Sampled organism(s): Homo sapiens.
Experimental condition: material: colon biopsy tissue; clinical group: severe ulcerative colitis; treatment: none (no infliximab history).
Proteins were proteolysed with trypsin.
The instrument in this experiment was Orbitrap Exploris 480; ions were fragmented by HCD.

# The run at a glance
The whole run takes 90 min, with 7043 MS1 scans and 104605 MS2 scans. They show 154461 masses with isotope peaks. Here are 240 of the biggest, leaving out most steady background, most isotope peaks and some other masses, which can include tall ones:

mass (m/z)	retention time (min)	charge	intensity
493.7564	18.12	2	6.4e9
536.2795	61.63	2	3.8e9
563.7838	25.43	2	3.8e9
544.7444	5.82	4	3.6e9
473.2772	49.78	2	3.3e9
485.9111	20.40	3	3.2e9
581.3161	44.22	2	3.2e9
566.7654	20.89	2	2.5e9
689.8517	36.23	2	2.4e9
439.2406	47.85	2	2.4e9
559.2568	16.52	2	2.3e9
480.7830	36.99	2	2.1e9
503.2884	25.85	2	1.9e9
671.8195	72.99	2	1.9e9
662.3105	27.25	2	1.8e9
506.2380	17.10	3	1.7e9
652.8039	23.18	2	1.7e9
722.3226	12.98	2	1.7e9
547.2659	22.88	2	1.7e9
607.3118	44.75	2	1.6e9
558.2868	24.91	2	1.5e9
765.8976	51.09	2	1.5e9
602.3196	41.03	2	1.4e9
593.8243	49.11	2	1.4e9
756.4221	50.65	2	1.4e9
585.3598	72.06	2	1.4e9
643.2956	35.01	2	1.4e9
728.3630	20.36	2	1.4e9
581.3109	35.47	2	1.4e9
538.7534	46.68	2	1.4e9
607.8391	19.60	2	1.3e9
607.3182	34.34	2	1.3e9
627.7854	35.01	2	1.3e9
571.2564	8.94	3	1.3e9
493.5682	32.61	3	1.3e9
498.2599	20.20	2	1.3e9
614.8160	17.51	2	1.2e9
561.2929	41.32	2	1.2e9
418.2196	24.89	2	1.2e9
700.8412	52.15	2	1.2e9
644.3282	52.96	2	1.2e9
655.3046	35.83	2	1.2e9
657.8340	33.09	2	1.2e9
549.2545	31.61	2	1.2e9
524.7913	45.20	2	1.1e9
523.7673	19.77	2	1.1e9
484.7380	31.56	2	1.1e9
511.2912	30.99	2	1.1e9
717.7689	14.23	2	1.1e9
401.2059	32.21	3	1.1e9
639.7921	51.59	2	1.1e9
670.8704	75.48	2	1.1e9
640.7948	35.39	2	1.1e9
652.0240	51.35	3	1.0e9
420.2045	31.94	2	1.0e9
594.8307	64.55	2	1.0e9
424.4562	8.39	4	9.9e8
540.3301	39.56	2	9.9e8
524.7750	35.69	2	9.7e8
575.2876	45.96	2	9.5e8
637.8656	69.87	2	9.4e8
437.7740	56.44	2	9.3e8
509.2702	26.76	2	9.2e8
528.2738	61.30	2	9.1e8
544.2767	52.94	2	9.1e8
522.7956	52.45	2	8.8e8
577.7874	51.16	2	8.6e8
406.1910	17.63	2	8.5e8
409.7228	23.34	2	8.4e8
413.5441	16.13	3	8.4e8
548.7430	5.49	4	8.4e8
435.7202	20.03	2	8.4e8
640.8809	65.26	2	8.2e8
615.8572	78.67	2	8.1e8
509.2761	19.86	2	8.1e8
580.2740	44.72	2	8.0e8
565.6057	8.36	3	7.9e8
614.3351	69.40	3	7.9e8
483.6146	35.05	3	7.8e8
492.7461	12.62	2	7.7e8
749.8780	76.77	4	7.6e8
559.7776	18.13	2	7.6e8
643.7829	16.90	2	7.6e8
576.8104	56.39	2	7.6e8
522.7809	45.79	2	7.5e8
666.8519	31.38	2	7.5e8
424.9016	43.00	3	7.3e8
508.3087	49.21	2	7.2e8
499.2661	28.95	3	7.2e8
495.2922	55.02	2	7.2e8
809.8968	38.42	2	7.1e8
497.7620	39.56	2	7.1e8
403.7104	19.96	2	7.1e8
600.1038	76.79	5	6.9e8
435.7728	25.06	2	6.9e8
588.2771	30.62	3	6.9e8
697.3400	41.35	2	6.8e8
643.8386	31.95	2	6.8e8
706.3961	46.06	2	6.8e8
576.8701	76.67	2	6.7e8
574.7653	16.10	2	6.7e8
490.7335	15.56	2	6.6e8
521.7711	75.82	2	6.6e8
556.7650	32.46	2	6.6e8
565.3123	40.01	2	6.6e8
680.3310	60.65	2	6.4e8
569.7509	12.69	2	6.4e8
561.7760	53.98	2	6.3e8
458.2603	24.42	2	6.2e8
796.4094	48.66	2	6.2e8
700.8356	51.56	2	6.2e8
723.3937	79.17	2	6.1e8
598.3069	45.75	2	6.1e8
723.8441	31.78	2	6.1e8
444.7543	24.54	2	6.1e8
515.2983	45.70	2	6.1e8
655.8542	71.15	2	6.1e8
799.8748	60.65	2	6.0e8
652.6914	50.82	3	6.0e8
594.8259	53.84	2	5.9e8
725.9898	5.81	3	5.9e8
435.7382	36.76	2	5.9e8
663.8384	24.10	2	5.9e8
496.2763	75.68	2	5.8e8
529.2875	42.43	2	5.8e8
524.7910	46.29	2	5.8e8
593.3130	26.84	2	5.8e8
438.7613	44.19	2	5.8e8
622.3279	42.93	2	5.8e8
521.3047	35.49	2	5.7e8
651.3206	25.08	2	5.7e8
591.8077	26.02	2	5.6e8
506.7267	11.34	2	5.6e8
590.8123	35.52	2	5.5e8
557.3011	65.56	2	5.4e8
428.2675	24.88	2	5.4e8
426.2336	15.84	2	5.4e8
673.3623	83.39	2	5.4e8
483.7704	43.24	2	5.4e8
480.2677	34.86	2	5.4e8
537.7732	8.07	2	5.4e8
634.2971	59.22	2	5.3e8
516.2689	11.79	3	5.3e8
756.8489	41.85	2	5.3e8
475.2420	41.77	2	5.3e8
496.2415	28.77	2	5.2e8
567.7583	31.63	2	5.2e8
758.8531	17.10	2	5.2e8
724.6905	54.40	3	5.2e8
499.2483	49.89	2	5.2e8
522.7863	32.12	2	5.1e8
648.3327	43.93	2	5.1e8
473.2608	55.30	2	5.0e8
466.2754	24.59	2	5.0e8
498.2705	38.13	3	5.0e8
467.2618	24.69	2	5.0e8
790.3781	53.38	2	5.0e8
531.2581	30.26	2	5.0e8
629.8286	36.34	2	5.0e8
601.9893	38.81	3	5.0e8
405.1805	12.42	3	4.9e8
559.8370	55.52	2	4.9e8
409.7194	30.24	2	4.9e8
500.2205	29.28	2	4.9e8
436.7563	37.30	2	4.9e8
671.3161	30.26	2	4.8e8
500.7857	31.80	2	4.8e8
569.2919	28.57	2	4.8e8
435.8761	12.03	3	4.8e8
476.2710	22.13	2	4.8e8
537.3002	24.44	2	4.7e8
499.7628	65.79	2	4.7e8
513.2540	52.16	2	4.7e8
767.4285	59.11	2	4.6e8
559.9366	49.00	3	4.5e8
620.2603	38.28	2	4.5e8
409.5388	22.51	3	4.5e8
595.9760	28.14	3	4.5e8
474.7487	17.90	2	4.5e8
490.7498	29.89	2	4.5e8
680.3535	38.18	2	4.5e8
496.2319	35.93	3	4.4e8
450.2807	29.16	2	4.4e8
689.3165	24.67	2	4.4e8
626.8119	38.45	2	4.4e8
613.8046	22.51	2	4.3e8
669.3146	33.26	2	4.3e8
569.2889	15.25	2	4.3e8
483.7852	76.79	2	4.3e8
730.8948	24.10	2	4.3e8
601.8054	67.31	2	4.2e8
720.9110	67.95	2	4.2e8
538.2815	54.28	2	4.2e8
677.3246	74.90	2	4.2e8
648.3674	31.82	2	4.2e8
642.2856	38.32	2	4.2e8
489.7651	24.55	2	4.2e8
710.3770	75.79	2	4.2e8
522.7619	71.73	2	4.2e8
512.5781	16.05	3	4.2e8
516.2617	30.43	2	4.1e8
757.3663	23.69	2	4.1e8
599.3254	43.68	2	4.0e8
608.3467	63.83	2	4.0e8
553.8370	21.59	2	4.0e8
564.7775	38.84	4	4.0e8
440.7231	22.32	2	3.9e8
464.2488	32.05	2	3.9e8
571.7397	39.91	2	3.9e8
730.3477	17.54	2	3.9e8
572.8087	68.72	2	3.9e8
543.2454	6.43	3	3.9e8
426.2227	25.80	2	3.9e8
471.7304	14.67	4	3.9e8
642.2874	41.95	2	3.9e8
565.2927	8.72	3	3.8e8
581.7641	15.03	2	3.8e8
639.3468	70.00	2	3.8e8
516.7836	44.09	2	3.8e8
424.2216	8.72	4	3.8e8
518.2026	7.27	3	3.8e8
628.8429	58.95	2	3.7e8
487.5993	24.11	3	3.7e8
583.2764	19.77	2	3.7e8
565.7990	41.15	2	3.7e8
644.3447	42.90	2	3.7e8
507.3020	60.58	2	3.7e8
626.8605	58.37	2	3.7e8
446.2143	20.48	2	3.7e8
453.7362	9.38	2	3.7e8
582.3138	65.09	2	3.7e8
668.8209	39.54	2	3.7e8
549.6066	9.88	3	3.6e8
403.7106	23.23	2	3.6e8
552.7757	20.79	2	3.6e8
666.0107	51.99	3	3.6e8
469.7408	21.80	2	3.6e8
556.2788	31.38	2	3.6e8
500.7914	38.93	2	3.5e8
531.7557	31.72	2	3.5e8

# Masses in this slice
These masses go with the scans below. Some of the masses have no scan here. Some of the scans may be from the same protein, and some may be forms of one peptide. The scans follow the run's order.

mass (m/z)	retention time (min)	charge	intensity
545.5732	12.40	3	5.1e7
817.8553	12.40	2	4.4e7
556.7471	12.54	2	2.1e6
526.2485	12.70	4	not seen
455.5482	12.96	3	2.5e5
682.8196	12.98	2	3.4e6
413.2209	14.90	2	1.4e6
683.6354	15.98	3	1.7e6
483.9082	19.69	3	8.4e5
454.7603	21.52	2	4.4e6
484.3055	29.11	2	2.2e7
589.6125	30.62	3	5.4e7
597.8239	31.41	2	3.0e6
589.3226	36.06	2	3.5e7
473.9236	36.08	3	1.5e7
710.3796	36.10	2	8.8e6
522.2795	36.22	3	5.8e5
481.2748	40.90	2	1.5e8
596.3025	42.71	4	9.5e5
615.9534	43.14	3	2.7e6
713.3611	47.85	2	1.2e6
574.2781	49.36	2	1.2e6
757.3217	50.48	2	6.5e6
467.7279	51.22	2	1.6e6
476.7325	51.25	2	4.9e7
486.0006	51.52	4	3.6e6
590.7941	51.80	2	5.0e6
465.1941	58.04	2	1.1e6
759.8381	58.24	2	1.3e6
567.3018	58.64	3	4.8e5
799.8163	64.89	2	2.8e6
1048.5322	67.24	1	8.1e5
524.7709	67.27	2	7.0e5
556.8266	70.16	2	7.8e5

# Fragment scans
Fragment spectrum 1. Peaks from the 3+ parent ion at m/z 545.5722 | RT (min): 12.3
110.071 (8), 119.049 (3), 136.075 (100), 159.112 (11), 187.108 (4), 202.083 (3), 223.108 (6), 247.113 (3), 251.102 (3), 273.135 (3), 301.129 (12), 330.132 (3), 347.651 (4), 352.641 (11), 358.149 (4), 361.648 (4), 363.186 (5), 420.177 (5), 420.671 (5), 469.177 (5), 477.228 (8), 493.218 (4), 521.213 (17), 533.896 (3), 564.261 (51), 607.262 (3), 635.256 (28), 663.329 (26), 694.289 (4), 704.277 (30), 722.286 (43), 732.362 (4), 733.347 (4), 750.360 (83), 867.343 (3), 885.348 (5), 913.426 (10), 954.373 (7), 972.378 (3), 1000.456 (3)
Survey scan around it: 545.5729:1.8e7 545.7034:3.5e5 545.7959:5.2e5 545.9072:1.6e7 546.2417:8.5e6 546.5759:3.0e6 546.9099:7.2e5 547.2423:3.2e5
Possible sequences:
* HYGYNSYSVSNSEK, probability 99%
Source protein: Cathepsin B (CTSB, P07858)
Fragment ions: 110.071 [H immonium] | 136.075 [Y immonium] | 159.112 [internal SV-CO] | 187.108 [internal SV] | 202.083 [internal NS] | 223.108 [internal SY-CO] | 251.102 [internal SY] | 273.135 [a(2)] | 301.129 [b(2)] | 352.641 [b(6)-H2O^2+] | 358.149 [b(3)] | 361.648 [b(6)^2+] | 363.186 [y(3)] | 477.228 [y(4)] | 493.218 [a(4)] | 521.213 [b(4)] | 564.261 [y(5)] | 607.262 [a(5)] | 635.256 [b(5)] | 663.329 [y(6)] | 694.289 [a(6)] | 704.277 [b(6)-H2O] | 722.286 [b(6)] | 750.360 [y(7)] | 867.343 [b(7)-H2O] | 885.348 [b(7)] | 913.426 [y(8)] | 954.373 [b(8)-H2O] | 972.378 [b(8)] | 1000.456 [y(9)]

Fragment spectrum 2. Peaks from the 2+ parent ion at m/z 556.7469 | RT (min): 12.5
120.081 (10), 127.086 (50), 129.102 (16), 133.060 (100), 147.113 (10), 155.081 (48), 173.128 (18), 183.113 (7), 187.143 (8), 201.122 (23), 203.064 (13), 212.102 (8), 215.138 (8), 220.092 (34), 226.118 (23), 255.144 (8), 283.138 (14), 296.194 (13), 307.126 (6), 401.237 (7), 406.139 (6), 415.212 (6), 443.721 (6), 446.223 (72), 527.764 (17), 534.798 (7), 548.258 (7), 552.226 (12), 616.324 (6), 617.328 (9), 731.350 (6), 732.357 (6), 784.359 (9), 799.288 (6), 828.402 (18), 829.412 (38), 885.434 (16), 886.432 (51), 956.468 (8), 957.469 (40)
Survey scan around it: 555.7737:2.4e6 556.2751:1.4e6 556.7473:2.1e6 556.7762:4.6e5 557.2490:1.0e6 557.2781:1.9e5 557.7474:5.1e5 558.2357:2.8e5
Possible sequences:
* VTISC(cam)TGSSSN, probability 99%
Source protein: Immunoglobulin lambda variable 1-40 (IGLV1-40, P01703) (or a close relative)
Fragment ions: 133.060 [y(1)] | 173.128 [a(2)] | 183.113 [b(2)-H2O] | 201.122 [b(2)] | 203.064 [y(2)-NH3] | 220.092 [y(2)] | 296.194 [b(3)-H2O] | 307.126 [y(3)] | 401.237 [b(4)] | 406.139 [internal SC(cam)TG] | 552.226 [y(6)] | 799.288 [y(8)]

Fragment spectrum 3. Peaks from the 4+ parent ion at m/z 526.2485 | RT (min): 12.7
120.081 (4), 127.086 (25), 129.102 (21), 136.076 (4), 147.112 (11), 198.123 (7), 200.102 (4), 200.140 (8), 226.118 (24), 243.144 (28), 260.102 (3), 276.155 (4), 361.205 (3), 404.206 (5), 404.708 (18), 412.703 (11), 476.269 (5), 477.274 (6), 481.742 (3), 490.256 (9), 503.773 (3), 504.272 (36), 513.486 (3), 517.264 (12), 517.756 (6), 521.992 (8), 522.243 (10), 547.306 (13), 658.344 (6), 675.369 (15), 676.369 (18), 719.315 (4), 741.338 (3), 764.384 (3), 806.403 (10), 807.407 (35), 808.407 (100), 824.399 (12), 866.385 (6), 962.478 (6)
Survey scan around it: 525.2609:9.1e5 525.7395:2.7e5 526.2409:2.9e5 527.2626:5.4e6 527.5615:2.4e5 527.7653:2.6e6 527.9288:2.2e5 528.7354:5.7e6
Possible sequences:
* KNNHQEDKIEFDNEVDK, probability 90%
Source protein: Receptor-type tyrosine-protein phosphatase C (PTPRC, P08575)
Fragment ions: 120.081 [F immonium] | 129.102 [y(1)-H2O] | 147.112 [y(1)] | 226.118 [b(2)-NH3] | 243.144 [b(2)] | 361.205 [y(3)] | 490.256 [y(4)] | 521.992 [precursor-NH3^4+] | 522.243 [precursor-NH3^4+ isotope] | 719.315 [y(6)] | 741.338 [b(12)-NH3^2+] | 866.385 [b(7)]

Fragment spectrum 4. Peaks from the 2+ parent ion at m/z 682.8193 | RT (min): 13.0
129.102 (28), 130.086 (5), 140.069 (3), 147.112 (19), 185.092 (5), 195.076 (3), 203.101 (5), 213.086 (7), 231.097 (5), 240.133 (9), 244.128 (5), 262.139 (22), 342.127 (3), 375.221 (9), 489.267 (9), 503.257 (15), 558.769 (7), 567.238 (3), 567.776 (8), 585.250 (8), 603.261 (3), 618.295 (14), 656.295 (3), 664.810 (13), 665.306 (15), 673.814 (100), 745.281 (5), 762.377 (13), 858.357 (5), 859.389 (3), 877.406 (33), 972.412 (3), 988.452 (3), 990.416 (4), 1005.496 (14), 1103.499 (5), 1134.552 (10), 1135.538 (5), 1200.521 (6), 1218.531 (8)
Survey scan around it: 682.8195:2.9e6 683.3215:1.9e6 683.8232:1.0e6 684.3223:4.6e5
Possible sequences:
* ETEKDC(cam)LNLDK, probability 99%
Source protein: Receptor-type tyrosine-protein phosphatase C (PTPRC, P08575)
Fragment ions: 129.102 [y(1)-H2O] | 130.086 [y(1)-NH3] | 147.112 [y(1)] | 203.101 [a(2)] | 213.086 [b(2)-H2O] | 231.097 [b(2)] | 244.128 [y(2)-H2O] | 262.139 [y(2)] | 342.127 [b(3)-H2O] | 375.221 [y(3)] | 489.267 [y(4)] | 503.257 [y(8)^2+] | 558.769 [y(9)-H2O^2+] | 567.776 [y(9)^2+] | 585.250 [b(5)-H2O] | 603.261 [b(5)] | 618.295 [y(10)^2+] | 673.814 [precursor-H2O^2+] | 745.281 [b(6)-H2O] | 762.377 [y(6)] | 858.357 [b(7)-H2O] | 859.389 [y(7)-H2O] | 877.406 [y(7)] | 972.412 [b(8)-H2O] | 990.416 [b(8)] | 1005.496 [y(8)] | 1103.499 [b(9)] | 1134.552 [y(9)] | 1200.521 [b(10)-H2O] | 1218.531 [b(10)]

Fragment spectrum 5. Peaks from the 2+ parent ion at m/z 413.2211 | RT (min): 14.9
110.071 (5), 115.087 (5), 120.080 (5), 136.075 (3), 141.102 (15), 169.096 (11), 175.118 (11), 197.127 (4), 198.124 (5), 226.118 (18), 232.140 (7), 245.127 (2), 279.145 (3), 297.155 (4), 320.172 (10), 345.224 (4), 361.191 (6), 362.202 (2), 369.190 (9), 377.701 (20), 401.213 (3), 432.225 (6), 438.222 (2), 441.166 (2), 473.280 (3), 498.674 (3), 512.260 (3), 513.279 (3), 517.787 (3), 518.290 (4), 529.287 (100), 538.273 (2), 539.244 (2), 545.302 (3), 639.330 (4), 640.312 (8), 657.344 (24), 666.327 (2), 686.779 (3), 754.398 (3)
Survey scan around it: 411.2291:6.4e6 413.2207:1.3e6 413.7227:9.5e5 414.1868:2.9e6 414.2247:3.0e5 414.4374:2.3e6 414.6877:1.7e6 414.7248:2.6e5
Possible sequences:
* APQPAWR, probability 99%
Source protein: Osteoclast-associated immunoglobulin-like receptor (OSCAR, Q8IYS5)
Fragment ions: 141.102 [a(2)] | 169.096 [b(2)] | 175.118 [y(1)] | 198.124 [internal PQ-CO] | 226.118 [internal PQ] | 279.145 [b(3)-H2O] | 297.155 [b(3)] | 369.190 [y(6)-NH3^2+] | 377.701 [y(6)^2+] | 512.260 [y(4)-NH3] | 529.287 [y(4)] | 640.312 [y(5)-NH3] | 657.344 [y(5)] | 754.398 [y(6)]

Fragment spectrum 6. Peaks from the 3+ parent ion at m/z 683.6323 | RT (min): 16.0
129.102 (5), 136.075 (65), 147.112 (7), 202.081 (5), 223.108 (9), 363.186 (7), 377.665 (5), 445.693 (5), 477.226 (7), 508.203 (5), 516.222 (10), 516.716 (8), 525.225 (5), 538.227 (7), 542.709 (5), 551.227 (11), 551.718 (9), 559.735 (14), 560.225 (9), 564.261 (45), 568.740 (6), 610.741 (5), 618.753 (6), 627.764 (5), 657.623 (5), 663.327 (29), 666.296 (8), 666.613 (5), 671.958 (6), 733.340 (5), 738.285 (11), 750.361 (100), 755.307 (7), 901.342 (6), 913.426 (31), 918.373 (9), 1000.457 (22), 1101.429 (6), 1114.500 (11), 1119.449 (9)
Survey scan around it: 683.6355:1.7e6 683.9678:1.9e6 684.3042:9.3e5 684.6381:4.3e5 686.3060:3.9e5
Compared with scan 1, this peptide measures about 414.18 Da heavier. The peaks in common include that scan's y(3), y(4), y(5), y(6), y(7), y(8) and y(9). Shifted by that mass, divided by the ion's charge: that scan's b(6)^2+ to 568.740 (b(9)^2+ here).
Possible sequences:
* QDK(carb)HYGYNSYSVSNSEK, probability 85%
Source protein: Cathepsin B (CTSB, P07858)
Fragment ions: 129.102 [y(1)-H2O] | 136.075 [Y immonium] | 147.112 [y(1)] | 202.081 [internal NS] | 363.186 [y(3)] | 377.665 [b(6)-H2O^2+] | 477.226 [y(4)] | 516.222 [b(8)-H2O^2+] | 516.716 [b(8)-NH3^2+] | 525.225 [b(8)^2+] | 559.735 [b(9)-H2O^2+] | 560.225 [b(9)-NH3^2+] | 564.261 [y(5)] | 568.740 [b(9)^2+] | 663.327 [y(6)] | 733.340 [y(7)-NH3] | 750.361 [y(7)] | 755.307 [b(6)-NH3] | 913.426 [y(8)] | 918.373 [b(7)-NH3] | 1000.457 [y(9)] | 1114.500 [y(10)] | 1119.449 [b(9)-NH3]

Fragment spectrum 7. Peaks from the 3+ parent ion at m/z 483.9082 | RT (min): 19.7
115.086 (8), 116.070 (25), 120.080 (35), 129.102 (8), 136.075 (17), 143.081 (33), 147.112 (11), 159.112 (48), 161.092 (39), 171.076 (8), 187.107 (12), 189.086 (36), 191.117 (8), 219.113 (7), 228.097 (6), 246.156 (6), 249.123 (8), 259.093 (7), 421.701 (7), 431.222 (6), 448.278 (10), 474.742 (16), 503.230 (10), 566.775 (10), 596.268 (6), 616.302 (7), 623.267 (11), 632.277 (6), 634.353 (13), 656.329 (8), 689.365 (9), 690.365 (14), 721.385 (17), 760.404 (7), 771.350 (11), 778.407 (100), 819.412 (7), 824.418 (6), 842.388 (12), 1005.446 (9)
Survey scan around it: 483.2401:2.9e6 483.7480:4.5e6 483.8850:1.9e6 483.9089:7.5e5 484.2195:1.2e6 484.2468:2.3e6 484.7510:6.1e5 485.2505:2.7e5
Possible sequences:
* FAVYDGHAGSQVAK, probability 40%
Source protein: Protein phosphatase 1A (PPM1A, P35813), if the peptide is right
Fragment ions: 120.080 [F immonium] | 129.102 [y(1)-H2O] | 136.075 [Y immonium] | 147.112 [y(1)] | 159.112 [y(3)^2+] | 191.117 [a(2)] | 219.113 [b(2)] | 503.230 [b(10)^2+] | 566.775 [y(11)^2+] | 596.268 [b(5)] | 616.302 [y(12)^2+] | 1005.446 [b(10)]

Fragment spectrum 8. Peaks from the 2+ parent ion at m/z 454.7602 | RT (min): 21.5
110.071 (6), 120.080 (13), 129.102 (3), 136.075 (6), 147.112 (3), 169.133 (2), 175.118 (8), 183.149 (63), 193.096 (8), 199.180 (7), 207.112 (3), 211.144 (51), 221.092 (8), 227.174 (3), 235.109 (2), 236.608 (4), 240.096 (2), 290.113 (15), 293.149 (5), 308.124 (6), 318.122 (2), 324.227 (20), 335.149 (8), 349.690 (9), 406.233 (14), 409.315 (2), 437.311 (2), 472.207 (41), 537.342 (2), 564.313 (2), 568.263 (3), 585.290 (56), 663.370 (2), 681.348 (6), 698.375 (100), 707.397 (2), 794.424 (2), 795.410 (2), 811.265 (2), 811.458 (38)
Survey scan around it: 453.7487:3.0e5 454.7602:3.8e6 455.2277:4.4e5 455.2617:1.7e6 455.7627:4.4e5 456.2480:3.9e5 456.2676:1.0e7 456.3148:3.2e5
Possible sequences:
* PLLIHC(cam)R, probability 99%
Source protein: Receptor-type tyrosine-protein phosphatase C (PTPRC, P08575)
Fragment ions: 110.071 [H immonium] | 175.118 [y(1)] | 183.149 [a(2)] | 199.180 [internal LL-CO] | 211.144 [b(2)] | 227.174 [internal LL] | 293.149 [y(4)^2+] | 318.122 [y(2)-NH3] | 324.227 [b(3)] | 335.149 [y(2)] | 349.690 [y(5)^2+] | 406.233 [y(6)^2+] | 409.315 [a(4)] | 437.311 [b(4)] | 472.207 [y(3)] | 568.263 [y(4)-NH3] | 585.290 [y(4)] | 681.348 [y(5)-NH3] | 698.375 [y(5)] | 811.458 [y(6)]

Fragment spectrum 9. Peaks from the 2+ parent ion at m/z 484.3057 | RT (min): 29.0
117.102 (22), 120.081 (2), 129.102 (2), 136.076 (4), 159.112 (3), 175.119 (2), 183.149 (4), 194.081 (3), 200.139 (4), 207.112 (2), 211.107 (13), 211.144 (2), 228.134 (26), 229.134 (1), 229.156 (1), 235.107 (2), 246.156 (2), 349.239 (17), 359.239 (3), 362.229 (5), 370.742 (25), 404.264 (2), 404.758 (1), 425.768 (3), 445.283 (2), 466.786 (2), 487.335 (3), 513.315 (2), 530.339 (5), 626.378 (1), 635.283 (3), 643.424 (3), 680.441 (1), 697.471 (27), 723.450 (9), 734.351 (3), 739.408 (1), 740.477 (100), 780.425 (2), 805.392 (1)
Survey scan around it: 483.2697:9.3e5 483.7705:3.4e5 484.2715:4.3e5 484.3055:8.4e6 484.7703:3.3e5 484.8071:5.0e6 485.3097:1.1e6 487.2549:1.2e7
Possible sequences:
* VQPIK(carb)LAR, probability 90%
Source protein: Small ribosomal subunit protein eS28 (RPS28, P62857)
Fragment ions: 175.119 [y(1)] | 183.149 [internal PI-CO] | 200.139 [a(2)] | 211.107 [b(2)-NH3] | 211.144 [internal PI] | 228.134 [b(2)] | 229.134 [b(2) isotope] | 246.156 [y(2)] | 359.239 [y(3)] | 362.229 [y(6)-NH3^2+] | 370.742 [y(6)^2+] | 513.315 [y(4)-NH3] | 530.339 [y(4)] | 643.424 [y(5)] | 723.450 [y(6)-NH3] | 740.477 [y(6)]

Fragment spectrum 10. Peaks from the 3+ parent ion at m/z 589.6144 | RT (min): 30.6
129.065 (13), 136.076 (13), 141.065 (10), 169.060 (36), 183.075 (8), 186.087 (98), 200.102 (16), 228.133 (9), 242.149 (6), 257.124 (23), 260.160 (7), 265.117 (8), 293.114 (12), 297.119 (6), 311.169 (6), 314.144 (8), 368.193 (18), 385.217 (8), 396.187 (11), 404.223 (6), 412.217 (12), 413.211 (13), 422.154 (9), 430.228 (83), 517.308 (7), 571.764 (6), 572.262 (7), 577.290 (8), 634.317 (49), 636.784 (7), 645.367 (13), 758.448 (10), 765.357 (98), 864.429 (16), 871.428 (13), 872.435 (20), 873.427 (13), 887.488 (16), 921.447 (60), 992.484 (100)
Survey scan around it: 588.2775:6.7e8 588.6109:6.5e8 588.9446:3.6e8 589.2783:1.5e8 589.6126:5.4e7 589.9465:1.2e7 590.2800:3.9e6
Possible sequences:
* QQAAPDADLSQEPHLF, probability 60%
Source protein: Fanconi anemia group A protein (FANCA, O15360), if the peptide is right
Fragment ions: 257.124 [b(2)]

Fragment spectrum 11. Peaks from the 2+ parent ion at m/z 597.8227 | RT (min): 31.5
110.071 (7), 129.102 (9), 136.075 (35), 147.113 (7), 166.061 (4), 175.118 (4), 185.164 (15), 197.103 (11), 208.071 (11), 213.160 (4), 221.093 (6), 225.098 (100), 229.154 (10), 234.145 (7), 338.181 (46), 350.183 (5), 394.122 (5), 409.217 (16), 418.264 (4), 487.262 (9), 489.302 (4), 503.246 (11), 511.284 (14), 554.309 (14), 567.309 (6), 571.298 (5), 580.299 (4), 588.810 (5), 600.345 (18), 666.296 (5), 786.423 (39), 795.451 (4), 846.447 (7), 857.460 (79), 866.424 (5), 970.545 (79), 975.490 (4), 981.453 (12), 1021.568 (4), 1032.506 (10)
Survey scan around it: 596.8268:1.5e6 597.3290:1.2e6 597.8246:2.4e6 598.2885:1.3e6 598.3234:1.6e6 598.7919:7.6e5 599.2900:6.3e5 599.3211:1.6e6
Possible sequences:
* SHLAWINTPR, probability 99%
Source protein: Thioredoxin-dependent peroxide reductase, mitochondrial (PRDX3, P30048)
Fragment ions: 110.071 [H immonium] | 175.118 [y(1)] | 197.103 [a(2)] | 225.098 [b(2)] | 338.181 [b(3)] | 409.217 [b(4)] | 487.262 [y(4)] | 554.309 [y(9)^2+] | 588.810 [precursor-H2O^2+] | 600.345 [y(5)] | 786.423 [y(6)] | 857.460 [y(7)] | 970.545 [y(8)]

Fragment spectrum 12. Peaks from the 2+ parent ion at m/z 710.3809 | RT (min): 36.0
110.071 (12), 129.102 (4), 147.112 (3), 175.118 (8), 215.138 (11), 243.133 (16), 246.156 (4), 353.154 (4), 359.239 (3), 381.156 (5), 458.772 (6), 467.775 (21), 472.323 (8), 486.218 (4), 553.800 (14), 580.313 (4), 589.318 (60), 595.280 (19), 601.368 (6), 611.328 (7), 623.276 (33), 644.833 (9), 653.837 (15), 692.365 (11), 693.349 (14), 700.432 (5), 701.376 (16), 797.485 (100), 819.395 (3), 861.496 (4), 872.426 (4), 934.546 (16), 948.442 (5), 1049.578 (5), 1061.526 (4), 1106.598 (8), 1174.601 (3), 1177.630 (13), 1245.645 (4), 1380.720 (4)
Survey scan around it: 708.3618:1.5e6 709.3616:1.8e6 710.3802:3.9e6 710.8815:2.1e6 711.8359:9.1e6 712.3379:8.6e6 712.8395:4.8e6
Possible sequences:
* LEAGDHPVELLAR, probability 99%
Source protein: SPARC (SPARC, P09486)
Fragment ions: 110.071 [H immonium] | 175.118 [y(1)] | 215.138 [a(2)] | 243.133 [b(2)] | 246.156 [y(2)] | 359.239 [y(3)] | 458.772 [y(8)-H2O^2+] | 467.775 [y(8)^2+] | 472.323 [y(4)] | 486.218 [b(5)] | 553.800 [y(10)^2+] | 580.313 [y(11)-H2O^2+] | 589.318 [y(11)^2+] | 595.280 [a(6)] | 601.368 [y(5)] | 623.276 [b(6)] | 644.833 [y(12)-H2O^2+] | 653.837 [y(12)^2+] | 700.432 [y(6)] | 701.376 [precursor-H2O^2+] | 797.485 [y(7)] | 819.395 [b(8)] | 934.546 [y(8)] | 948.442 [b(9)] | 1049.578 [y(9)] | 1061.526 [b(10)] | 1106.598 [y(10)] | 1174.601 [b(11)] | 1177.630 [y(11)] | 1245.645 [b(12)]

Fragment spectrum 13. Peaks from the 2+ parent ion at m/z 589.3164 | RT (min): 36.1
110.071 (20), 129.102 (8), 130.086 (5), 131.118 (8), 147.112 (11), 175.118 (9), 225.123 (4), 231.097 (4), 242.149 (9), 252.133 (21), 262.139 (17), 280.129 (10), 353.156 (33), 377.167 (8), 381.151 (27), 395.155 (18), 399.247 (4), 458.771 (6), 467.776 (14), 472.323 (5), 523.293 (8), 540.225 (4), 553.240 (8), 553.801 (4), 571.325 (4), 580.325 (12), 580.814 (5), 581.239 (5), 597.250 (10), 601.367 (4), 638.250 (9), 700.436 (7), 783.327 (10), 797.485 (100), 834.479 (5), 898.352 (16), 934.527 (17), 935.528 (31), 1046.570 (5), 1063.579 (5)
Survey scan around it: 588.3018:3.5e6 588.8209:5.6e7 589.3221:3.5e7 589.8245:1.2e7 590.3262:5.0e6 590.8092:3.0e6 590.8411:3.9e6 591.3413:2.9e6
Against scan 12, this peptide measures about 242.13 Da lighter. The peaks in common include that scan's y(1), y(4), y(5), y(6), y(7), y(8)^2+ and y(10)^2+. Shifted by that mass: that scan's b(6) to 381.151 (b(4) here).
Possible sequences:
* AGDHPVELLAR, probability 99%
Source protein: SPARC (SPARC, P09486)
Fragment ions: 110.071 [H immonium] | 175.118 [y(1)] | 353.156 [a(4)] | 381.151 [b(4)] | 399.247 [y(7)^2+] | 458.771 [y(8)-H2O^2+] | 467.776 [y(8)^2+] | 472.323 [y(4)] | 553.801 [y(10)^2+] | 601.367 [y(5)] | 700.436 [y(6)] | 797.485 [y(7)]

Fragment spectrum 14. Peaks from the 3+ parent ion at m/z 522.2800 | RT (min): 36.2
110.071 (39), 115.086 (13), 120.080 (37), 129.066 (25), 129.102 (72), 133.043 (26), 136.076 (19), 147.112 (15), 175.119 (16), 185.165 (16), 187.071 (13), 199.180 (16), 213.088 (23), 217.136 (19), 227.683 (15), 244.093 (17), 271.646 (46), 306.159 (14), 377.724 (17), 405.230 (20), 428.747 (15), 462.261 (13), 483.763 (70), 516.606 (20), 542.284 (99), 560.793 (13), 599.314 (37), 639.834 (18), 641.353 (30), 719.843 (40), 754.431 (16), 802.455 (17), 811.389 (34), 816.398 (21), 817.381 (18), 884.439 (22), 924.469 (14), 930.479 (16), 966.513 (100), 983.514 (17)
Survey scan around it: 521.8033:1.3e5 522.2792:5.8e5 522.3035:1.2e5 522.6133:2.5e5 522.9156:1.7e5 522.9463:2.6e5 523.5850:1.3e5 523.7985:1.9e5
Possible sequences:
* KQGEGVPDLVHVMR, probability 99%
Source protein: Protein phosphatase 1A (PPM1A, P35813)
Fragment ions: 110.071 [H immonium] | 120.080 [b(2)-H2O^2+] | 175.119 [y(1)] | 187.071 [internal GE] | 213.088 [internal PD] | 244.093 [internal GEG] | 271.646 [y(4)^2+] | 306.159 [y(2)] | 377.724 [y(6)^2+] | 405.230 [y(3)] | 483.763 [y(8)^2+] | 516.606 [precursor-NH3^3+] | 542.284 [y(4)] | 599.314 [b(6)] | 641.353 [y(5)] | 754.431 [y(6)] | 811.389 [b(8)] | 924.469 [b(9)] | 966.513 [y(8)]

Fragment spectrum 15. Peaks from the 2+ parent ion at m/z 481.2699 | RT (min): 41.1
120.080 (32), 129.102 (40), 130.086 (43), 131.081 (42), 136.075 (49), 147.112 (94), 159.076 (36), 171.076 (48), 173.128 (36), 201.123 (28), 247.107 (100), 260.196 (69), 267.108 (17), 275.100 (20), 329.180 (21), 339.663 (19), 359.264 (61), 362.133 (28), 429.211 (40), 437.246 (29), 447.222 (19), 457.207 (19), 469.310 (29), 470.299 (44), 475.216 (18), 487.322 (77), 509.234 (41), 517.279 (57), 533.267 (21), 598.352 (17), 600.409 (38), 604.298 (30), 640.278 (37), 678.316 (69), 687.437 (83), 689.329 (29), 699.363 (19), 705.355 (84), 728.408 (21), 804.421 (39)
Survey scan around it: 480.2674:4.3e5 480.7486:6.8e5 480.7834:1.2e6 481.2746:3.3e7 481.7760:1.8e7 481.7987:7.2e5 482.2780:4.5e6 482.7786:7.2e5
Possible sequences:
* (pyro)-EYSLQVLK, probability 75%
Source protein: Serine hydroxymethyltransferase, mitochondrial (SHMT2, P34897), if the peptide is right
Fragment ions: 129.102 [y(1)-H2O] | 130.086 [y(1)-NH3] | 136.075 [Y immonium] | 147.112 [y(1)] | 173.128 [internal SL-CO] | 201.123 [internal SL] | 247.107 [a(2)] | 260.196 [y(2)] | 275.100 [b(2)] | 329.180 [internal SLQ] | 359.264 [y(3)] | 362.133 [b(3)] | 447.222 [a(4)] | 457.207 [b(4)-H2O] | 469.310 [y(4)-H2O] | 470.299 [y(4)-NH3] | 475.216 [b(4)] | 487.322 [y(4)] | 600.409 [y(5)] | 687.437 [y(6)]

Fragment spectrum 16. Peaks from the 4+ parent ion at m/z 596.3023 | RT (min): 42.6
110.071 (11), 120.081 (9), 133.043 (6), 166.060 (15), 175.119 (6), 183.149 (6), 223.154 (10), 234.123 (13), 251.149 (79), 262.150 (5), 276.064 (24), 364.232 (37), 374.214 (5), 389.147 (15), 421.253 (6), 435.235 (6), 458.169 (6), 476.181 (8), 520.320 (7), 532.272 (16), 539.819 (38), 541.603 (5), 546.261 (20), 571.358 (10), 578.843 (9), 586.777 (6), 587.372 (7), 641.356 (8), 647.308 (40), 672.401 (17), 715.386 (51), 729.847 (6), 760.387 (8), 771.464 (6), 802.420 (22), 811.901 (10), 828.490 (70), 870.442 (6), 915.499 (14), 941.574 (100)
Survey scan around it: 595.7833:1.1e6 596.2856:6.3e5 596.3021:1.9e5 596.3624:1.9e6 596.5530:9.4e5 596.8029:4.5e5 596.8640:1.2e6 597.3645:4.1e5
Possible sequences:
* HDQQFHSLKPISGFITGDQAR, probability 90%
Source protein: Intersectin-1 (ITSN1, Q15811)
Fragment ions: 110.071 [H immonium] | 120.081 [F immonium] | 175.119 [y(1)] | 374.214 [y(3)] | 541.603 [b(14)^3+] | 546.261 [y(5)] | 647.308 [y(6)] | 729.847 [b(13)-NH3^2+] | 760.387 [y(7)] | 811.901 [b(14)^2+]
Probable second peptide in the scan: C(cam)DLSPWAVSR (2+), giving 262.150 [y(2)] | 276.064 [b(2)] | 389.147 [b(3)] | 476.181 [b(4)] | 715.386 [y(6)] | 802.420 [y(7)] | 915.499 [y(8)]

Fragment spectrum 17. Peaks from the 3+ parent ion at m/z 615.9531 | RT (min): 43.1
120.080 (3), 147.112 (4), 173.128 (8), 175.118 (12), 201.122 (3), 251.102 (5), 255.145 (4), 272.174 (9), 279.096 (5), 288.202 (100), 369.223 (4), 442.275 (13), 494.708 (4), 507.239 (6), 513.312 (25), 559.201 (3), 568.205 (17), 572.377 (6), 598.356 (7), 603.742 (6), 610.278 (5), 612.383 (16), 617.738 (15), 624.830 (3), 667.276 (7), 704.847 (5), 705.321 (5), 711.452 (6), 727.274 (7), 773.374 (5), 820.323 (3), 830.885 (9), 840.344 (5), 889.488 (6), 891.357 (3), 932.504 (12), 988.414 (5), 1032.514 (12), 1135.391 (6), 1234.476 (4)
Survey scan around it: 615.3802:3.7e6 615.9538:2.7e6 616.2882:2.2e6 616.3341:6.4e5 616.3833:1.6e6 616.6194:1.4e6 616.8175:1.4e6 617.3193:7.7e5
Possible sequences:
* GQDHC(cam)GIESEVVAGIPR, carrying a sodium ion in place of a proton (+21.982 Da) at an undetermined site, probability 90%
Source protein: Cathepsin B (CTSB, P07858)
Fragment ions: 175.118 [y(1)] | 255.145 [y(2)-NH3] | 272.174 [y(2)] | 442.275 [y(4)] | 513.312 [y(5)] | 559.201 [b(10)-H2O^2+] | 568.205 [b(10)^2+] | 610.278 [precursor-NH3^3+] | 612.383 [y(6)] | 617.738 [b(11)^2+] | 624.830 [y(12)^2+] | 667.276 [b(12)^2+] | 704.847 [y(13)^2+] | 711.452 [y(7)] | 773.374 [y(14)^2+] | 830.885 [y(15)^2+] | 1135.391 [b(10)] | 1234.476 [b(11)]

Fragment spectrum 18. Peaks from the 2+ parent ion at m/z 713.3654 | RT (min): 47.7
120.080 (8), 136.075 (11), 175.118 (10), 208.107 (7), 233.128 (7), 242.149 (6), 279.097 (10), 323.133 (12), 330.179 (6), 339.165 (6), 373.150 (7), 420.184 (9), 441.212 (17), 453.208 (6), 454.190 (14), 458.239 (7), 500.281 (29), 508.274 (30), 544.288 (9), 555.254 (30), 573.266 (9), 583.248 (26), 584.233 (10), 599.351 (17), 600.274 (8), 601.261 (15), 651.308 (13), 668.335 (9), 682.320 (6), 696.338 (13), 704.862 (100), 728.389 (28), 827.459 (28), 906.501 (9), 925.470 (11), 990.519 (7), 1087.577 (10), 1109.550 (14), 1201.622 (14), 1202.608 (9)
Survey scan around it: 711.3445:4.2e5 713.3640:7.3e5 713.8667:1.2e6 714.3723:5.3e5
Possible sequences:
* YDLQNLK(carb)PYTK, probability 35%
Source protein: Receptor-type tyrosine-protein phosphatase C (PTPRC, P08575), if the peptide is right
Fragment ions: 136.075 [Y immonium] | 279.097 [b(2)] | 508.274 [y(4)] | 704.862 [precursor-NH3^2+] | 906.501 [y(7)]

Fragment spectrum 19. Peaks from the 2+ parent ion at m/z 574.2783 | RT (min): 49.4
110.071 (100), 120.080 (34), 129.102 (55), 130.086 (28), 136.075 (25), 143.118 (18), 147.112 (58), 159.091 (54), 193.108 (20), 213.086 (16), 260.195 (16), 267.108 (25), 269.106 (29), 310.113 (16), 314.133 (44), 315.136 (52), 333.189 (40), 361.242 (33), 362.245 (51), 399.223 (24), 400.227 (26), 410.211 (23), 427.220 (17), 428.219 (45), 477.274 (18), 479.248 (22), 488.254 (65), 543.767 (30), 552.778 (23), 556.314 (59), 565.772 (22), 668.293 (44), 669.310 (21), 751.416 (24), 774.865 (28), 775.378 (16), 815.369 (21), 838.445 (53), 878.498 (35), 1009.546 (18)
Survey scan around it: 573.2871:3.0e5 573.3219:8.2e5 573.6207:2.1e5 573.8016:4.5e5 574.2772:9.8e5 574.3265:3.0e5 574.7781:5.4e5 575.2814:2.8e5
Possible sequences:
* (carb)-EHSSLAFWK, probability 70%
Source protein: Beta-2-glycoprotein 1 (APOH, P02749), if the peptide is right
Fragment ions: 110.071 [H immonium] | 120.080 [F immonium] | 129.102 [y(1)-H2O] | 130.086 [y(1)-NH3] | 147.112 [y(1)] | 159.091 [W immonium] | 310.113 [b(2)] | 333.189 [y(2)] | 479.248 [y(8)-H2O^2+] | 488.254 [y(8)^2+] | 565.772 [precursor-NH3^2+] | 668.293 [b(6)] | 751.416 [y(6)] | 815.369 [b(7)] | 838.445 [y(7)]

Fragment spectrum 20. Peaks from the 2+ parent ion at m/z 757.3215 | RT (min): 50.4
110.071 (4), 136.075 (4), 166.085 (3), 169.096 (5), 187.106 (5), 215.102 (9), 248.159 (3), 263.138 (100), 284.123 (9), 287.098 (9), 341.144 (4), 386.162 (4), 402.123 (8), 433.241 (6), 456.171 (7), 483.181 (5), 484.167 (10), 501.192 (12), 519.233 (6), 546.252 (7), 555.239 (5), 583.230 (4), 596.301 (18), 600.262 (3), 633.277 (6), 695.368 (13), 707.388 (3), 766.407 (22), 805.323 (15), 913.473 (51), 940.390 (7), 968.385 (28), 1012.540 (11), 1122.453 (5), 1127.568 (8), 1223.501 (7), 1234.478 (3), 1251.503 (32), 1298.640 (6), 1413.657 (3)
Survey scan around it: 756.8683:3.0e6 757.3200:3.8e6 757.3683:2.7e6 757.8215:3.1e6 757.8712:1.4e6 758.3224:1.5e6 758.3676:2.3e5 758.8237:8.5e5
Possible sequences:
* AYFHNGDYPGEPF, probability 99%
Source protein: Receptor-type tyrosine-protein phosphatase C (PTPRC, P08575)
Fragment ions: 110.071 [H immonium] | 136.075 [Y immonium] | 166.085 [y(1)] | 263.138 [y(2)] | 284.123 [internal PGE] | 287.098 [internal NGD] | 519.233 [b(4)] | 546.252 [y(5)] | 633.277 [b(5)] | 805.323 [b(7)] | 940.390 [a(8)] | 968.385 [b(8)] | 1122.453 [b(10)] | 1223.501 [a(11)] | 1234.478 [b(11)-NH3] | 1251.503 [b(11)]

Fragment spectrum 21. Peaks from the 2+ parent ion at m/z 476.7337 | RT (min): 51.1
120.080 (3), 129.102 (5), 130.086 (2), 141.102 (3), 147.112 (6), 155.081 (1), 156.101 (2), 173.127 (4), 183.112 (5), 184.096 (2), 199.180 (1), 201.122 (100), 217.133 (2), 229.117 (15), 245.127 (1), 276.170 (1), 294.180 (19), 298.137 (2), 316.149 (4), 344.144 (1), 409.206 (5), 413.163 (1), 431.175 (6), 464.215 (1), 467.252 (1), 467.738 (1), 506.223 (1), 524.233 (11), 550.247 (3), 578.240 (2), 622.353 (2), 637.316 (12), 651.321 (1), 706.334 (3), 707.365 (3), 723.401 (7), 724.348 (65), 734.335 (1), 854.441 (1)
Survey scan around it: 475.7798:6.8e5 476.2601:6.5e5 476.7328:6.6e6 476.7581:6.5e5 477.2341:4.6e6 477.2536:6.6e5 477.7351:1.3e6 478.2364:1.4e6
Possible sequences:
* DLSLDDFK, probability 99%
Source protein: Thioredoxin-dependent peroxide reductase, mitochondrial (PRDX3, P30048)
Fragment ions: 120.080 [F immonium] | 129.102 [y(1)-H2O] | 130.086 [y(1)-NH3] | 147.112 [y(1)] | 201.122 [a(2)] | 229.117 [b(2)] | 276.170 [y(2)-H2O] | 294.180 [y(2)] | 298.137 [b(3)-H2O] | 316.149 [b(3)] | 344.144 [internal LDD] | 409.206 [y(3)] | 431.175 [internal SLDD] | 506.223 [y(4)-H2O] | 524.233 [y(4)] | 637.316 [y(5)] | 706.334 [y(6)-H2O] | 724.348 [y(6)]

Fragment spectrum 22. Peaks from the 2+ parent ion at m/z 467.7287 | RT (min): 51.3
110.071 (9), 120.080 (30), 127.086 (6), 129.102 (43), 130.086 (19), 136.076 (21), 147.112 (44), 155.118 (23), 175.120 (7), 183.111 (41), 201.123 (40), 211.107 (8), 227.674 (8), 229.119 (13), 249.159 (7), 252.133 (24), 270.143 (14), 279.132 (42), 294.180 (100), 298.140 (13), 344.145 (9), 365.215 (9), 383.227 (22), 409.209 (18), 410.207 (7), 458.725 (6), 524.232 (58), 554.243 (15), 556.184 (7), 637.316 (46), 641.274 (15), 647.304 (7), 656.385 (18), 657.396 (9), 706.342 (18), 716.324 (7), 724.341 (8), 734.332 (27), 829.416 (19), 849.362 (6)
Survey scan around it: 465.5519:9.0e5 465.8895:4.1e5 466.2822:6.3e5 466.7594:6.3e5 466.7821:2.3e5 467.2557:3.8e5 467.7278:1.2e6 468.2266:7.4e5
Relative to scan 21, this peptide measures about 18.01 Da lighter. Shared peaks include that scan's b(2), y(1), y(2), y(3), y(4) and y(5). Moved by the same mass: that scan's b(3) to 298.140, y(6) to 706.342.
Possible sequences:
* DLS(-h2o)LDDFK, probability 75%
* D(-h2o)LSLDDFK, probability 15%
The site of the modification is ambiguous.
Source protein: Thioredoxin-dependent peroxide reductase, mitochondrial (PRDX3, P30048)
Fragment ions, assuming the first: 120.080 [F immonium] | 129.102 [y(1)-H2O] | 130.086 [y(1)-NH3] | 147.112 [y(1)] | 155.118 [internal LS(-h2o)-CO] | 183.111 [internal LS(-h2o)] | 201.123 [a(2)] | 211.107 [b(2)-H2O] | 229.119 [b(2)] | 270.143 [a(3)] | 294.180 [y(2)] | 298.140 [b(3)] | 344.145 [internal LDD] | 409.209 [y(3)] | 458.725 [precursor-H2O^2+] | 524.232 [y(4)] | 637.316 [y(5)] | 641.274 [b(6)] | 706.342 [y(6)]

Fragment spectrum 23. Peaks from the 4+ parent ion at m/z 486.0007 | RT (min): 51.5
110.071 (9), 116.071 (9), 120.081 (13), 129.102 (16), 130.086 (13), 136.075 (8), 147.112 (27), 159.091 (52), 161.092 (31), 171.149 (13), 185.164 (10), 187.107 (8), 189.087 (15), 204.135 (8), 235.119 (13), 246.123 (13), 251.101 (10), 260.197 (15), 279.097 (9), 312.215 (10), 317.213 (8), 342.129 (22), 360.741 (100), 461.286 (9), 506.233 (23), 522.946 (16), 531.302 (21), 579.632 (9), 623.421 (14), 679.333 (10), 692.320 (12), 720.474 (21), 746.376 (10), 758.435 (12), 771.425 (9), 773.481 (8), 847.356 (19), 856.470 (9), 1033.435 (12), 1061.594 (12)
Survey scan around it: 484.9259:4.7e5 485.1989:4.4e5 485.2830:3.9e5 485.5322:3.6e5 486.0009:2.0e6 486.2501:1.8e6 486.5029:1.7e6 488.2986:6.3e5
Possible sequences:
* TSWPDHGVPEDPHLLLK, probability 90%
Source protein: Receptor-type tyrosine-protein phosphatase C (PTPRC, P08575)
Fragment ions: 110.071 [H immonium] | 129.102 [y(1)-H2O] | 130.086 [y(1)-NH3] | 147.112 [y(1)] | 159.091 [W immonium] | 161.092 [a(2)] | 189.087 [b(2)] | 235.119 [internal PH] | 260.197 [y(2)] | 312.215 [y(5)^2+] | 342.129 [internal PED] | 360.741 [y(6)^2+] | 461.286 [internal PHLL] | 506.233 [internal PDHGV] | 522.946 [y(14)^3+] | 531.302 [y(9)^2+] | 623.421 [y(5)] | 720.474 [y(6)] | 1061.594 [y(9)]

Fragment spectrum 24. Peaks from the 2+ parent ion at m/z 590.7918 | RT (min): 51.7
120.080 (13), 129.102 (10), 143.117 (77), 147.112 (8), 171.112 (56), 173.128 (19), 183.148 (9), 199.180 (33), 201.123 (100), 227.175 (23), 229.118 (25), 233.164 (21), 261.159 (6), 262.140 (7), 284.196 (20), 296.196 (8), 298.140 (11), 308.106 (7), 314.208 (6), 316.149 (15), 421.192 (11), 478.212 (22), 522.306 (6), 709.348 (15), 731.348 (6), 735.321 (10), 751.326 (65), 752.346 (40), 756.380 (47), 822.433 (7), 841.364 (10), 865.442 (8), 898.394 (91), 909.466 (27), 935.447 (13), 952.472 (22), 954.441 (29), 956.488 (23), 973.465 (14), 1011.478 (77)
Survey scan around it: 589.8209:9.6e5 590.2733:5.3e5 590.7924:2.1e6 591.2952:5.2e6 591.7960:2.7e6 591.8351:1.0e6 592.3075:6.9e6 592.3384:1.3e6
Against scan 21, the neutral mass is about 228.12 Da heavier. Recurring here: that scan's b(2), b(3) and y(1). Moved by the same mass: scan 21's y(2) to 522.306 (y(4) here), y(4) to 752.346 (y(6) here), y(5) to 865.442 (y(7) here), y(6) to 952.472 (y(8) here).
Possible sequences:
* DLSLDDFK(carb)GK, probability 90%
Source protein: Thioredoxin-dependent peroxide reductase, mitochondrial (PRDX3, P30048)
Fragment ions: 120.080 [F immonium] | 129.102 [y(1)-H2O] | 147.112 [y(1)] | 201.123 [a(2)] | 229.118 [b(2)] | 296.196 [internal LSL-H2O] | 298.140 [b(3)-H2O] | 314.208 [internal LSL] | 316.149 [b(3)] | 522.306 [y(4)] | 735.321 [y(6)-NH3] | 752.346 [y(6)] | 865.442 [y(7)] | 935.447 [y(8)-NH3] | 952.472 [y(8)]

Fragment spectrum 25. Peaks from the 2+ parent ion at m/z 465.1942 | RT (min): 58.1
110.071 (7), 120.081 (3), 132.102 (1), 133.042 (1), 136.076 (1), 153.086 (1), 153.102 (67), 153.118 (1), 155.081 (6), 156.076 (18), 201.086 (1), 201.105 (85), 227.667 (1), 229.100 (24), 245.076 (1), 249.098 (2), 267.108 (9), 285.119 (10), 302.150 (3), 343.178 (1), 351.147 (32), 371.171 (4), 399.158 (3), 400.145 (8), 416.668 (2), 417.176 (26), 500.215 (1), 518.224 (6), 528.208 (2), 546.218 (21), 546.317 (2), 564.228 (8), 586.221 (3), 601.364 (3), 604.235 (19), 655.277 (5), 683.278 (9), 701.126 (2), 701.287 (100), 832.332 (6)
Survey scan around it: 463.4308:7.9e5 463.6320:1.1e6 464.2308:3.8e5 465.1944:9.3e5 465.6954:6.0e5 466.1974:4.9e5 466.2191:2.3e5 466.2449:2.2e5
Possible sequences:
* PMPGFDEH, probability 99%
Source protein: Serine hydroxymethyltransferase, mitochondrial (SHMT2, P34897)
Fragment ions: 110.071 [H immonium] | 120.081 [F immonium] | 155.081 [internal PG] | 156.076 [y(1)] | 201.105 [a(2)] | 229.100 [b(2)] | 245.076 [internal DE] | 267.108 [y(2)-H2O] | 285.119 [y(2)] | 302.150 [internal PGF] | 351.147 [y(6)^2+] | 400.145 [y(3)] | 416.668 [y(7)^2+] | 417.176 [internal PGFD] | 546.218 [internal PGFDE] | 586.221 [y(5)-H2O] | 604.235 [y(5)] | 683.278 [y(6)-H2O] | 701.287 [y(6)] | 832.332 [y(7)]

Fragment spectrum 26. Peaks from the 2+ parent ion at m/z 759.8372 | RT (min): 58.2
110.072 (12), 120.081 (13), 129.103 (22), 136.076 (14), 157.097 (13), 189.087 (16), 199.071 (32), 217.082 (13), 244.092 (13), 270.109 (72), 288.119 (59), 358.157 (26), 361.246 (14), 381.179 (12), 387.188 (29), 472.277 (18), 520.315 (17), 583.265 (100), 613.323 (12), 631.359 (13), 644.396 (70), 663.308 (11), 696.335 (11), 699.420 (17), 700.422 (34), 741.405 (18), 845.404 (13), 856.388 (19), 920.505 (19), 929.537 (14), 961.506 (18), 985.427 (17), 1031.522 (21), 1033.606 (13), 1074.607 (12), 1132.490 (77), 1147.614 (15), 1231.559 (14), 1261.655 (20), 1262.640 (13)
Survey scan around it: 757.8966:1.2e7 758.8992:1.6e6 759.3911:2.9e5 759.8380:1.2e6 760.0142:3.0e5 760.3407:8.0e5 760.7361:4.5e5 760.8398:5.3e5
Possible sequences:
* DTAVFEC(cam)LPQHAM, probability 99%
Source protein: Beta-2-glycoprotein 1 (APOH, P02749)
Fragment ions: 110.072 [H immonium] | 120.081 [F immonium] | 189.087 [a(2)] | 199.071 [b(2)-H2O] | 217.082 [b(2)] | 270.109 [b(3)-H2O] | 288.119 [b(3)] | 358.157 [y(3)] | 387.188 [b(4)] | 583.265 [y(5)] | 663.308 [b(6)] | 856.388 [y(7)] | 985.427 [y(8)] | 1132.490 [y(9)] | 1231.559 [y(10)]

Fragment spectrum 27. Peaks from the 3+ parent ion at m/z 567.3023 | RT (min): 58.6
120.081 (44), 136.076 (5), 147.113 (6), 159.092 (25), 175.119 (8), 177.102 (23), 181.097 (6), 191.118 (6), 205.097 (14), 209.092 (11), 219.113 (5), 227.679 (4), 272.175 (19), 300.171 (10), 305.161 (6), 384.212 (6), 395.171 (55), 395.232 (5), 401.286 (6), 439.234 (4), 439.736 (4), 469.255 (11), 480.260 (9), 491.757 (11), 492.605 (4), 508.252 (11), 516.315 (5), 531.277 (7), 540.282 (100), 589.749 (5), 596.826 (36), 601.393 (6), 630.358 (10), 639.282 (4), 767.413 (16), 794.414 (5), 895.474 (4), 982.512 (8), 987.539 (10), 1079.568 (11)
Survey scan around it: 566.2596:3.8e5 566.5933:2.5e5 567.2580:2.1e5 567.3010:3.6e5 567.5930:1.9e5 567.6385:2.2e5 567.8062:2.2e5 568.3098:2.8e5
Possible sequences:
* (pyro)-EPWLLPSQHNDIIR, probability 75%
Source protein: Neutral alpha-glucosidase AB (GANAB, Q14697), if the peptide is right
Fragment ions: 159.092 [W immonium] | 175.119 [y(1)] | 181.097 [a(2)] | 209.092 [b(2)] | 272.175 [internal WL-CO] | 300.171 [internal WL] | 384.212 [y(6)^2+] | 395.171 [b(3)] | 401.286 [y(3)] | 439.234 [y(7)-H2O^2+] | 439.736 [y(7)-H2O^2+ isotope] | 480.260 [a(4)] | 491.757 [y(8)^2+] | 508.252 [b(4)] | 516.315 [y(4)] | 531.277 [y(9)-H2O^2+] | 540.282 [y(9)^2+] | 596.826 [y(10)^2+] | 630.358 [y(5)] | 767.413 [y(6)] | 895.474 [y(7)] | 982.512 [y(8)] | 1079.568 [y(9)]

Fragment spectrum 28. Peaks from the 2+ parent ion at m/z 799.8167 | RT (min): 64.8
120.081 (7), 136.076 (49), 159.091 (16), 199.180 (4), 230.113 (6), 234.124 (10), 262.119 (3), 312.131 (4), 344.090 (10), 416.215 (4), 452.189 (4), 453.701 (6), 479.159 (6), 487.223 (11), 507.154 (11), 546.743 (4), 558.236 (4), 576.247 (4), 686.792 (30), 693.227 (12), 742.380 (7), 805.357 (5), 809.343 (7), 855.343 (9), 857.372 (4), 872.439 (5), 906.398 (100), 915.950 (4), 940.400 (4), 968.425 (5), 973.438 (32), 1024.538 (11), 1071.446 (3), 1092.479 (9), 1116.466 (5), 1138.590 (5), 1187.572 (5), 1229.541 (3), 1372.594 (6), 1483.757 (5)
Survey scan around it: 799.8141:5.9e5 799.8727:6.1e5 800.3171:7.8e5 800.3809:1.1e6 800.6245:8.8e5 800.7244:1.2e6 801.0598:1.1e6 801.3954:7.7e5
Possible sequences:
* C(pyrocam)AEYWPSMEEGTR, probability 40%
Source protein: Receptor-type tyrosine-protein phosphatase C (PTPRC, P08575), if the peptide is right
Fragment ions: 136.076 [Y immonium] | 159.091 [W immonium] | 344.090 [b(3)] | 453.701 [y(8)^2+] | 479.159 [a(4)] | 507.154 [b(4)] | 546.743 [y(9)^2+] | 576.247 [internal EYWP] | 693.227 [b(5)] | 809.343 [y(7)] | 906.398 [y(8)] | 1092.479 [y(9)]

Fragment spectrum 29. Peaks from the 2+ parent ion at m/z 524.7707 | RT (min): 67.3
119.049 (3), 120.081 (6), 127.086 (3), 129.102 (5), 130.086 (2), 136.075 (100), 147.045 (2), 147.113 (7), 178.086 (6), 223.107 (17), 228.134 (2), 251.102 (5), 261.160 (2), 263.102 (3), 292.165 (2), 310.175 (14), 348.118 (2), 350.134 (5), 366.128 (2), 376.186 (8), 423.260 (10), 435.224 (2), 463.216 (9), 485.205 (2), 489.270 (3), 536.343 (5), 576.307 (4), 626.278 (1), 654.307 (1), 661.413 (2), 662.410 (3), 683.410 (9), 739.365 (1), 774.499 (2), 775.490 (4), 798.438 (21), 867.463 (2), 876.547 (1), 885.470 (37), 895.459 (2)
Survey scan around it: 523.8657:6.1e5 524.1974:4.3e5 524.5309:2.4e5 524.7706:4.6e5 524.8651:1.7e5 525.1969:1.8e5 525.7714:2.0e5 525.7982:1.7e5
Possible sequences:
* YSDFLLYK, probability 99%
Source protein: Cathepsin B (CTSB, P07858)
Fragment ions: 120.081 [F immonium] | 129.102 [y(1)-H2O] | 130.086 [y(1)-NH3] | 136.075 [Y immonium] | 147.113 [y(1)] | 223.107 [a(2)] | 251.102 [b(2)] | 261.160 [internal FL] | 263.102 [internal DF] | 292.165 [y(2)-H2O] | 310.175 [y(2)] | 348.118 [b(3)-H2O] | 350.134 [internal SDF] | 366.128 [b(3)] | 376.186 [internal DFL] | 423.260 [y(3)] | 463.216 [internal SDFL] | 489.270 [internal DFLL] | 536.343 [y(4)] | 626.278 [b(5)] | 683.410 [y(5)] | 739.365 [b(6)] | 798.438 [y(6)] | 867.463 [y(7)-H2O] | 885.470 [y(7)]

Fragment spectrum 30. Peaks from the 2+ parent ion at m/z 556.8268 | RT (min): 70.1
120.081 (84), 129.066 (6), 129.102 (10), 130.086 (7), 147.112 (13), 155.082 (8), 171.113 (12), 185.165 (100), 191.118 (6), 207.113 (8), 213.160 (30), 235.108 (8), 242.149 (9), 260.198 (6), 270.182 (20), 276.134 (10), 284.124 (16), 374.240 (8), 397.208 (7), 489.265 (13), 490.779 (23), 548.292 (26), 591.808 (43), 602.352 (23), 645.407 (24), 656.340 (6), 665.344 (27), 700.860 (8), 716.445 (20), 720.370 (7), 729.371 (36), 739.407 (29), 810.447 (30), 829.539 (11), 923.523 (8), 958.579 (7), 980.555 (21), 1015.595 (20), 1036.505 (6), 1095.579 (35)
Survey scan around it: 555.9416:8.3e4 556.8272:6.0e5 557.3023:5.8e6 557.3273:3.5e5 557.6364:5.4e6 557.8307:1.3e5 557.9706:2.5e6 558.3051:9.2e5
Possible sequences:
* PGEIAPLLFR, probability 99%
Source protein: Osteoclast-associated immunoglobulin-like receptor (OSCAR, Q8IYS5)
Fragment ions: 120.081 [F immonium] | 155.082 [b(2)] | 284.124 [b(3)] | 397.208 [b(4)] | 645.407 [y(5)] | 716.445 [y(6)] | 958.579 [y(8)] | 1015.595 [y(9)]

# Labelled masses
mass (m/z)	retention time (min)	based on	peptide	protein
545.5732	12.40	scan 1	HYGYNSYSVSNSEK	CTSB
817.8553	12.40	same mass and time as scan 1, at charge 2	HYGYNSYSVSNSEK	CTSB
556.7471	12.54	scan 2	VTISC(cam)TGSSSN	IGLV1-40 (or a close relative)
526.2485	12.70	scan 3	KNNHQEDKIEFDNEVDK	PTPRC
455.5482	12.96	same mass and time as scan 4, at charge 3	ETEKDC(cam)LNLDK	PTPRC
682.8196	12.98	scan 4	ETEKDC(cam)LNLDK	PTPRC
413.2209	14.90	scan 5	APQPAWR	OSCAR
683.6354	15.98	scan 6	QDK(carb)HYGYNSYSVSNSEK	CTSB
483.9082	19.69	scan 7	FAVYDGHAGSQVAK (only a guess)	PPM1A, if the peptide is right
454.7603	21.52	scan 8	PLLIHC(cam)R	PTPRC
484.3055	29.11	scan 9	VQPIK(carb)LAR	RPS28
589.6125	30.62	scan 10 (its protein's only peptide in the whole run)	QQAAPDADLSQEPHLF (uncertain)	FANCA, if the peptide is right (rests on one peptide)
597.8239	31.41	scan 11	SHLAWINTPR	PRDX3
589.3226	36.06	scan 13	AGDHPVELLAR	SPARC
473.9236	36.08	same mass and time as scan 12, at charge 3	LEAGDHPVELLAR	SPARC
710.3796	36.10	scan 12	LEAGDHPVELLAR	SPARC
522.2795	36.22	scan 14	KQGEGVPDLVHVMR	PPM1A
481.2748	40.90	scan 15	(pyro)-EYSLQVLK (uncertain)	SHMT2, if the peptide is right
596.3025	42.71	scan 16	HDQQFHSLKPISGFITGDQAR	ITSN1
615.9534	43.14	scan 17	GQDHC(cam)GIESEVVAGIPR with a sodium ion in place of a proton (+21.982 Da) (unlocalised)	CTSB
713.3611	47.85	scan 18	YDLQNLK(carb)PYTK (only a guess)	PTPRC, if the peptide is right
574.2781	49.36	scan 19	(carb)-EHSSLAFWK (uncertain)	APOH, if the peptide is right
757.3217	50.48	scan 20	AYFHNGDYPGEPF	PTPRC
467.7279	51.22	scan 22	DLS(-h2o)LDDFK (site uncertain)	PRDX3
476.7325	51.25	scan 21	DLSLDDFK	PRDX3
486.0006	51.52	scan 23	TSWPDHGVPEDPHLLLK	PTPRC
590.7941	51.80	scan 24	DLSLDDFK(carb)GK	PRDX3
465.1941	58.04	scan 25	PMPGFDEH	SHMT2
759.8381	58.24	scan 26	DTAVFEC(cam)LPQHAM	APOH
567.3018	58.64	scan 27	(pyro)-EPWLLPSQHNDIIR (uncertain)	GANAB, if the peptide is right
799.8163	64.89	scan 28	C(pyrocam)AEYWPSMEEGTR (only a guess)	PTPRC, if the peptide is right
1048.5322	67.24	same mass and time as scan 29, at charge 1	YSDFLLYK	CTSB
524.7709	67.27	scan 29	YSDFLLYK	CTSB
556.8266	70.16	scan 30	PGEIAPLLFR	OSCAR

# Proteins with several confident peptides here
- Scans 1, 6, 17 and 29: 4 peptides of Cathepsin B (CTSB, P07858). These scans cover residues 221-237, 256-263 and 315-331 of its 339 residues.
- Scans 3, 4, 8, 20 and 23: 5 peptides of Receptor-type tyrosine-protein phosphatase C (PTPRC, P08575). These scans cover residues 429-439, 554-566, 817-833, 1164-1170 and 1238-1254 of its 1306 residues. Scans 18 and 28 may belong here too.
- Scans 5 and 30: 2 peptides of Osteoclast-associated immunoglobulin-like receptor (OSCAR, Q8IYS5). These scans cover residues 55-61 and 67-76 of its 282 residues.
- Scans 11, 21, 22 and 24: 3 peptides of Thioredoxin-dependent peroxide reductase, mitochondrial (PRDX3, P30048). These scans cover residues 84-93 and 139-148 of its 256 residues.
- Scans 12 and 13: 2 peptides of SPARC (SPARC, P09486). These scans cover residues 206-218 of its 303 residues.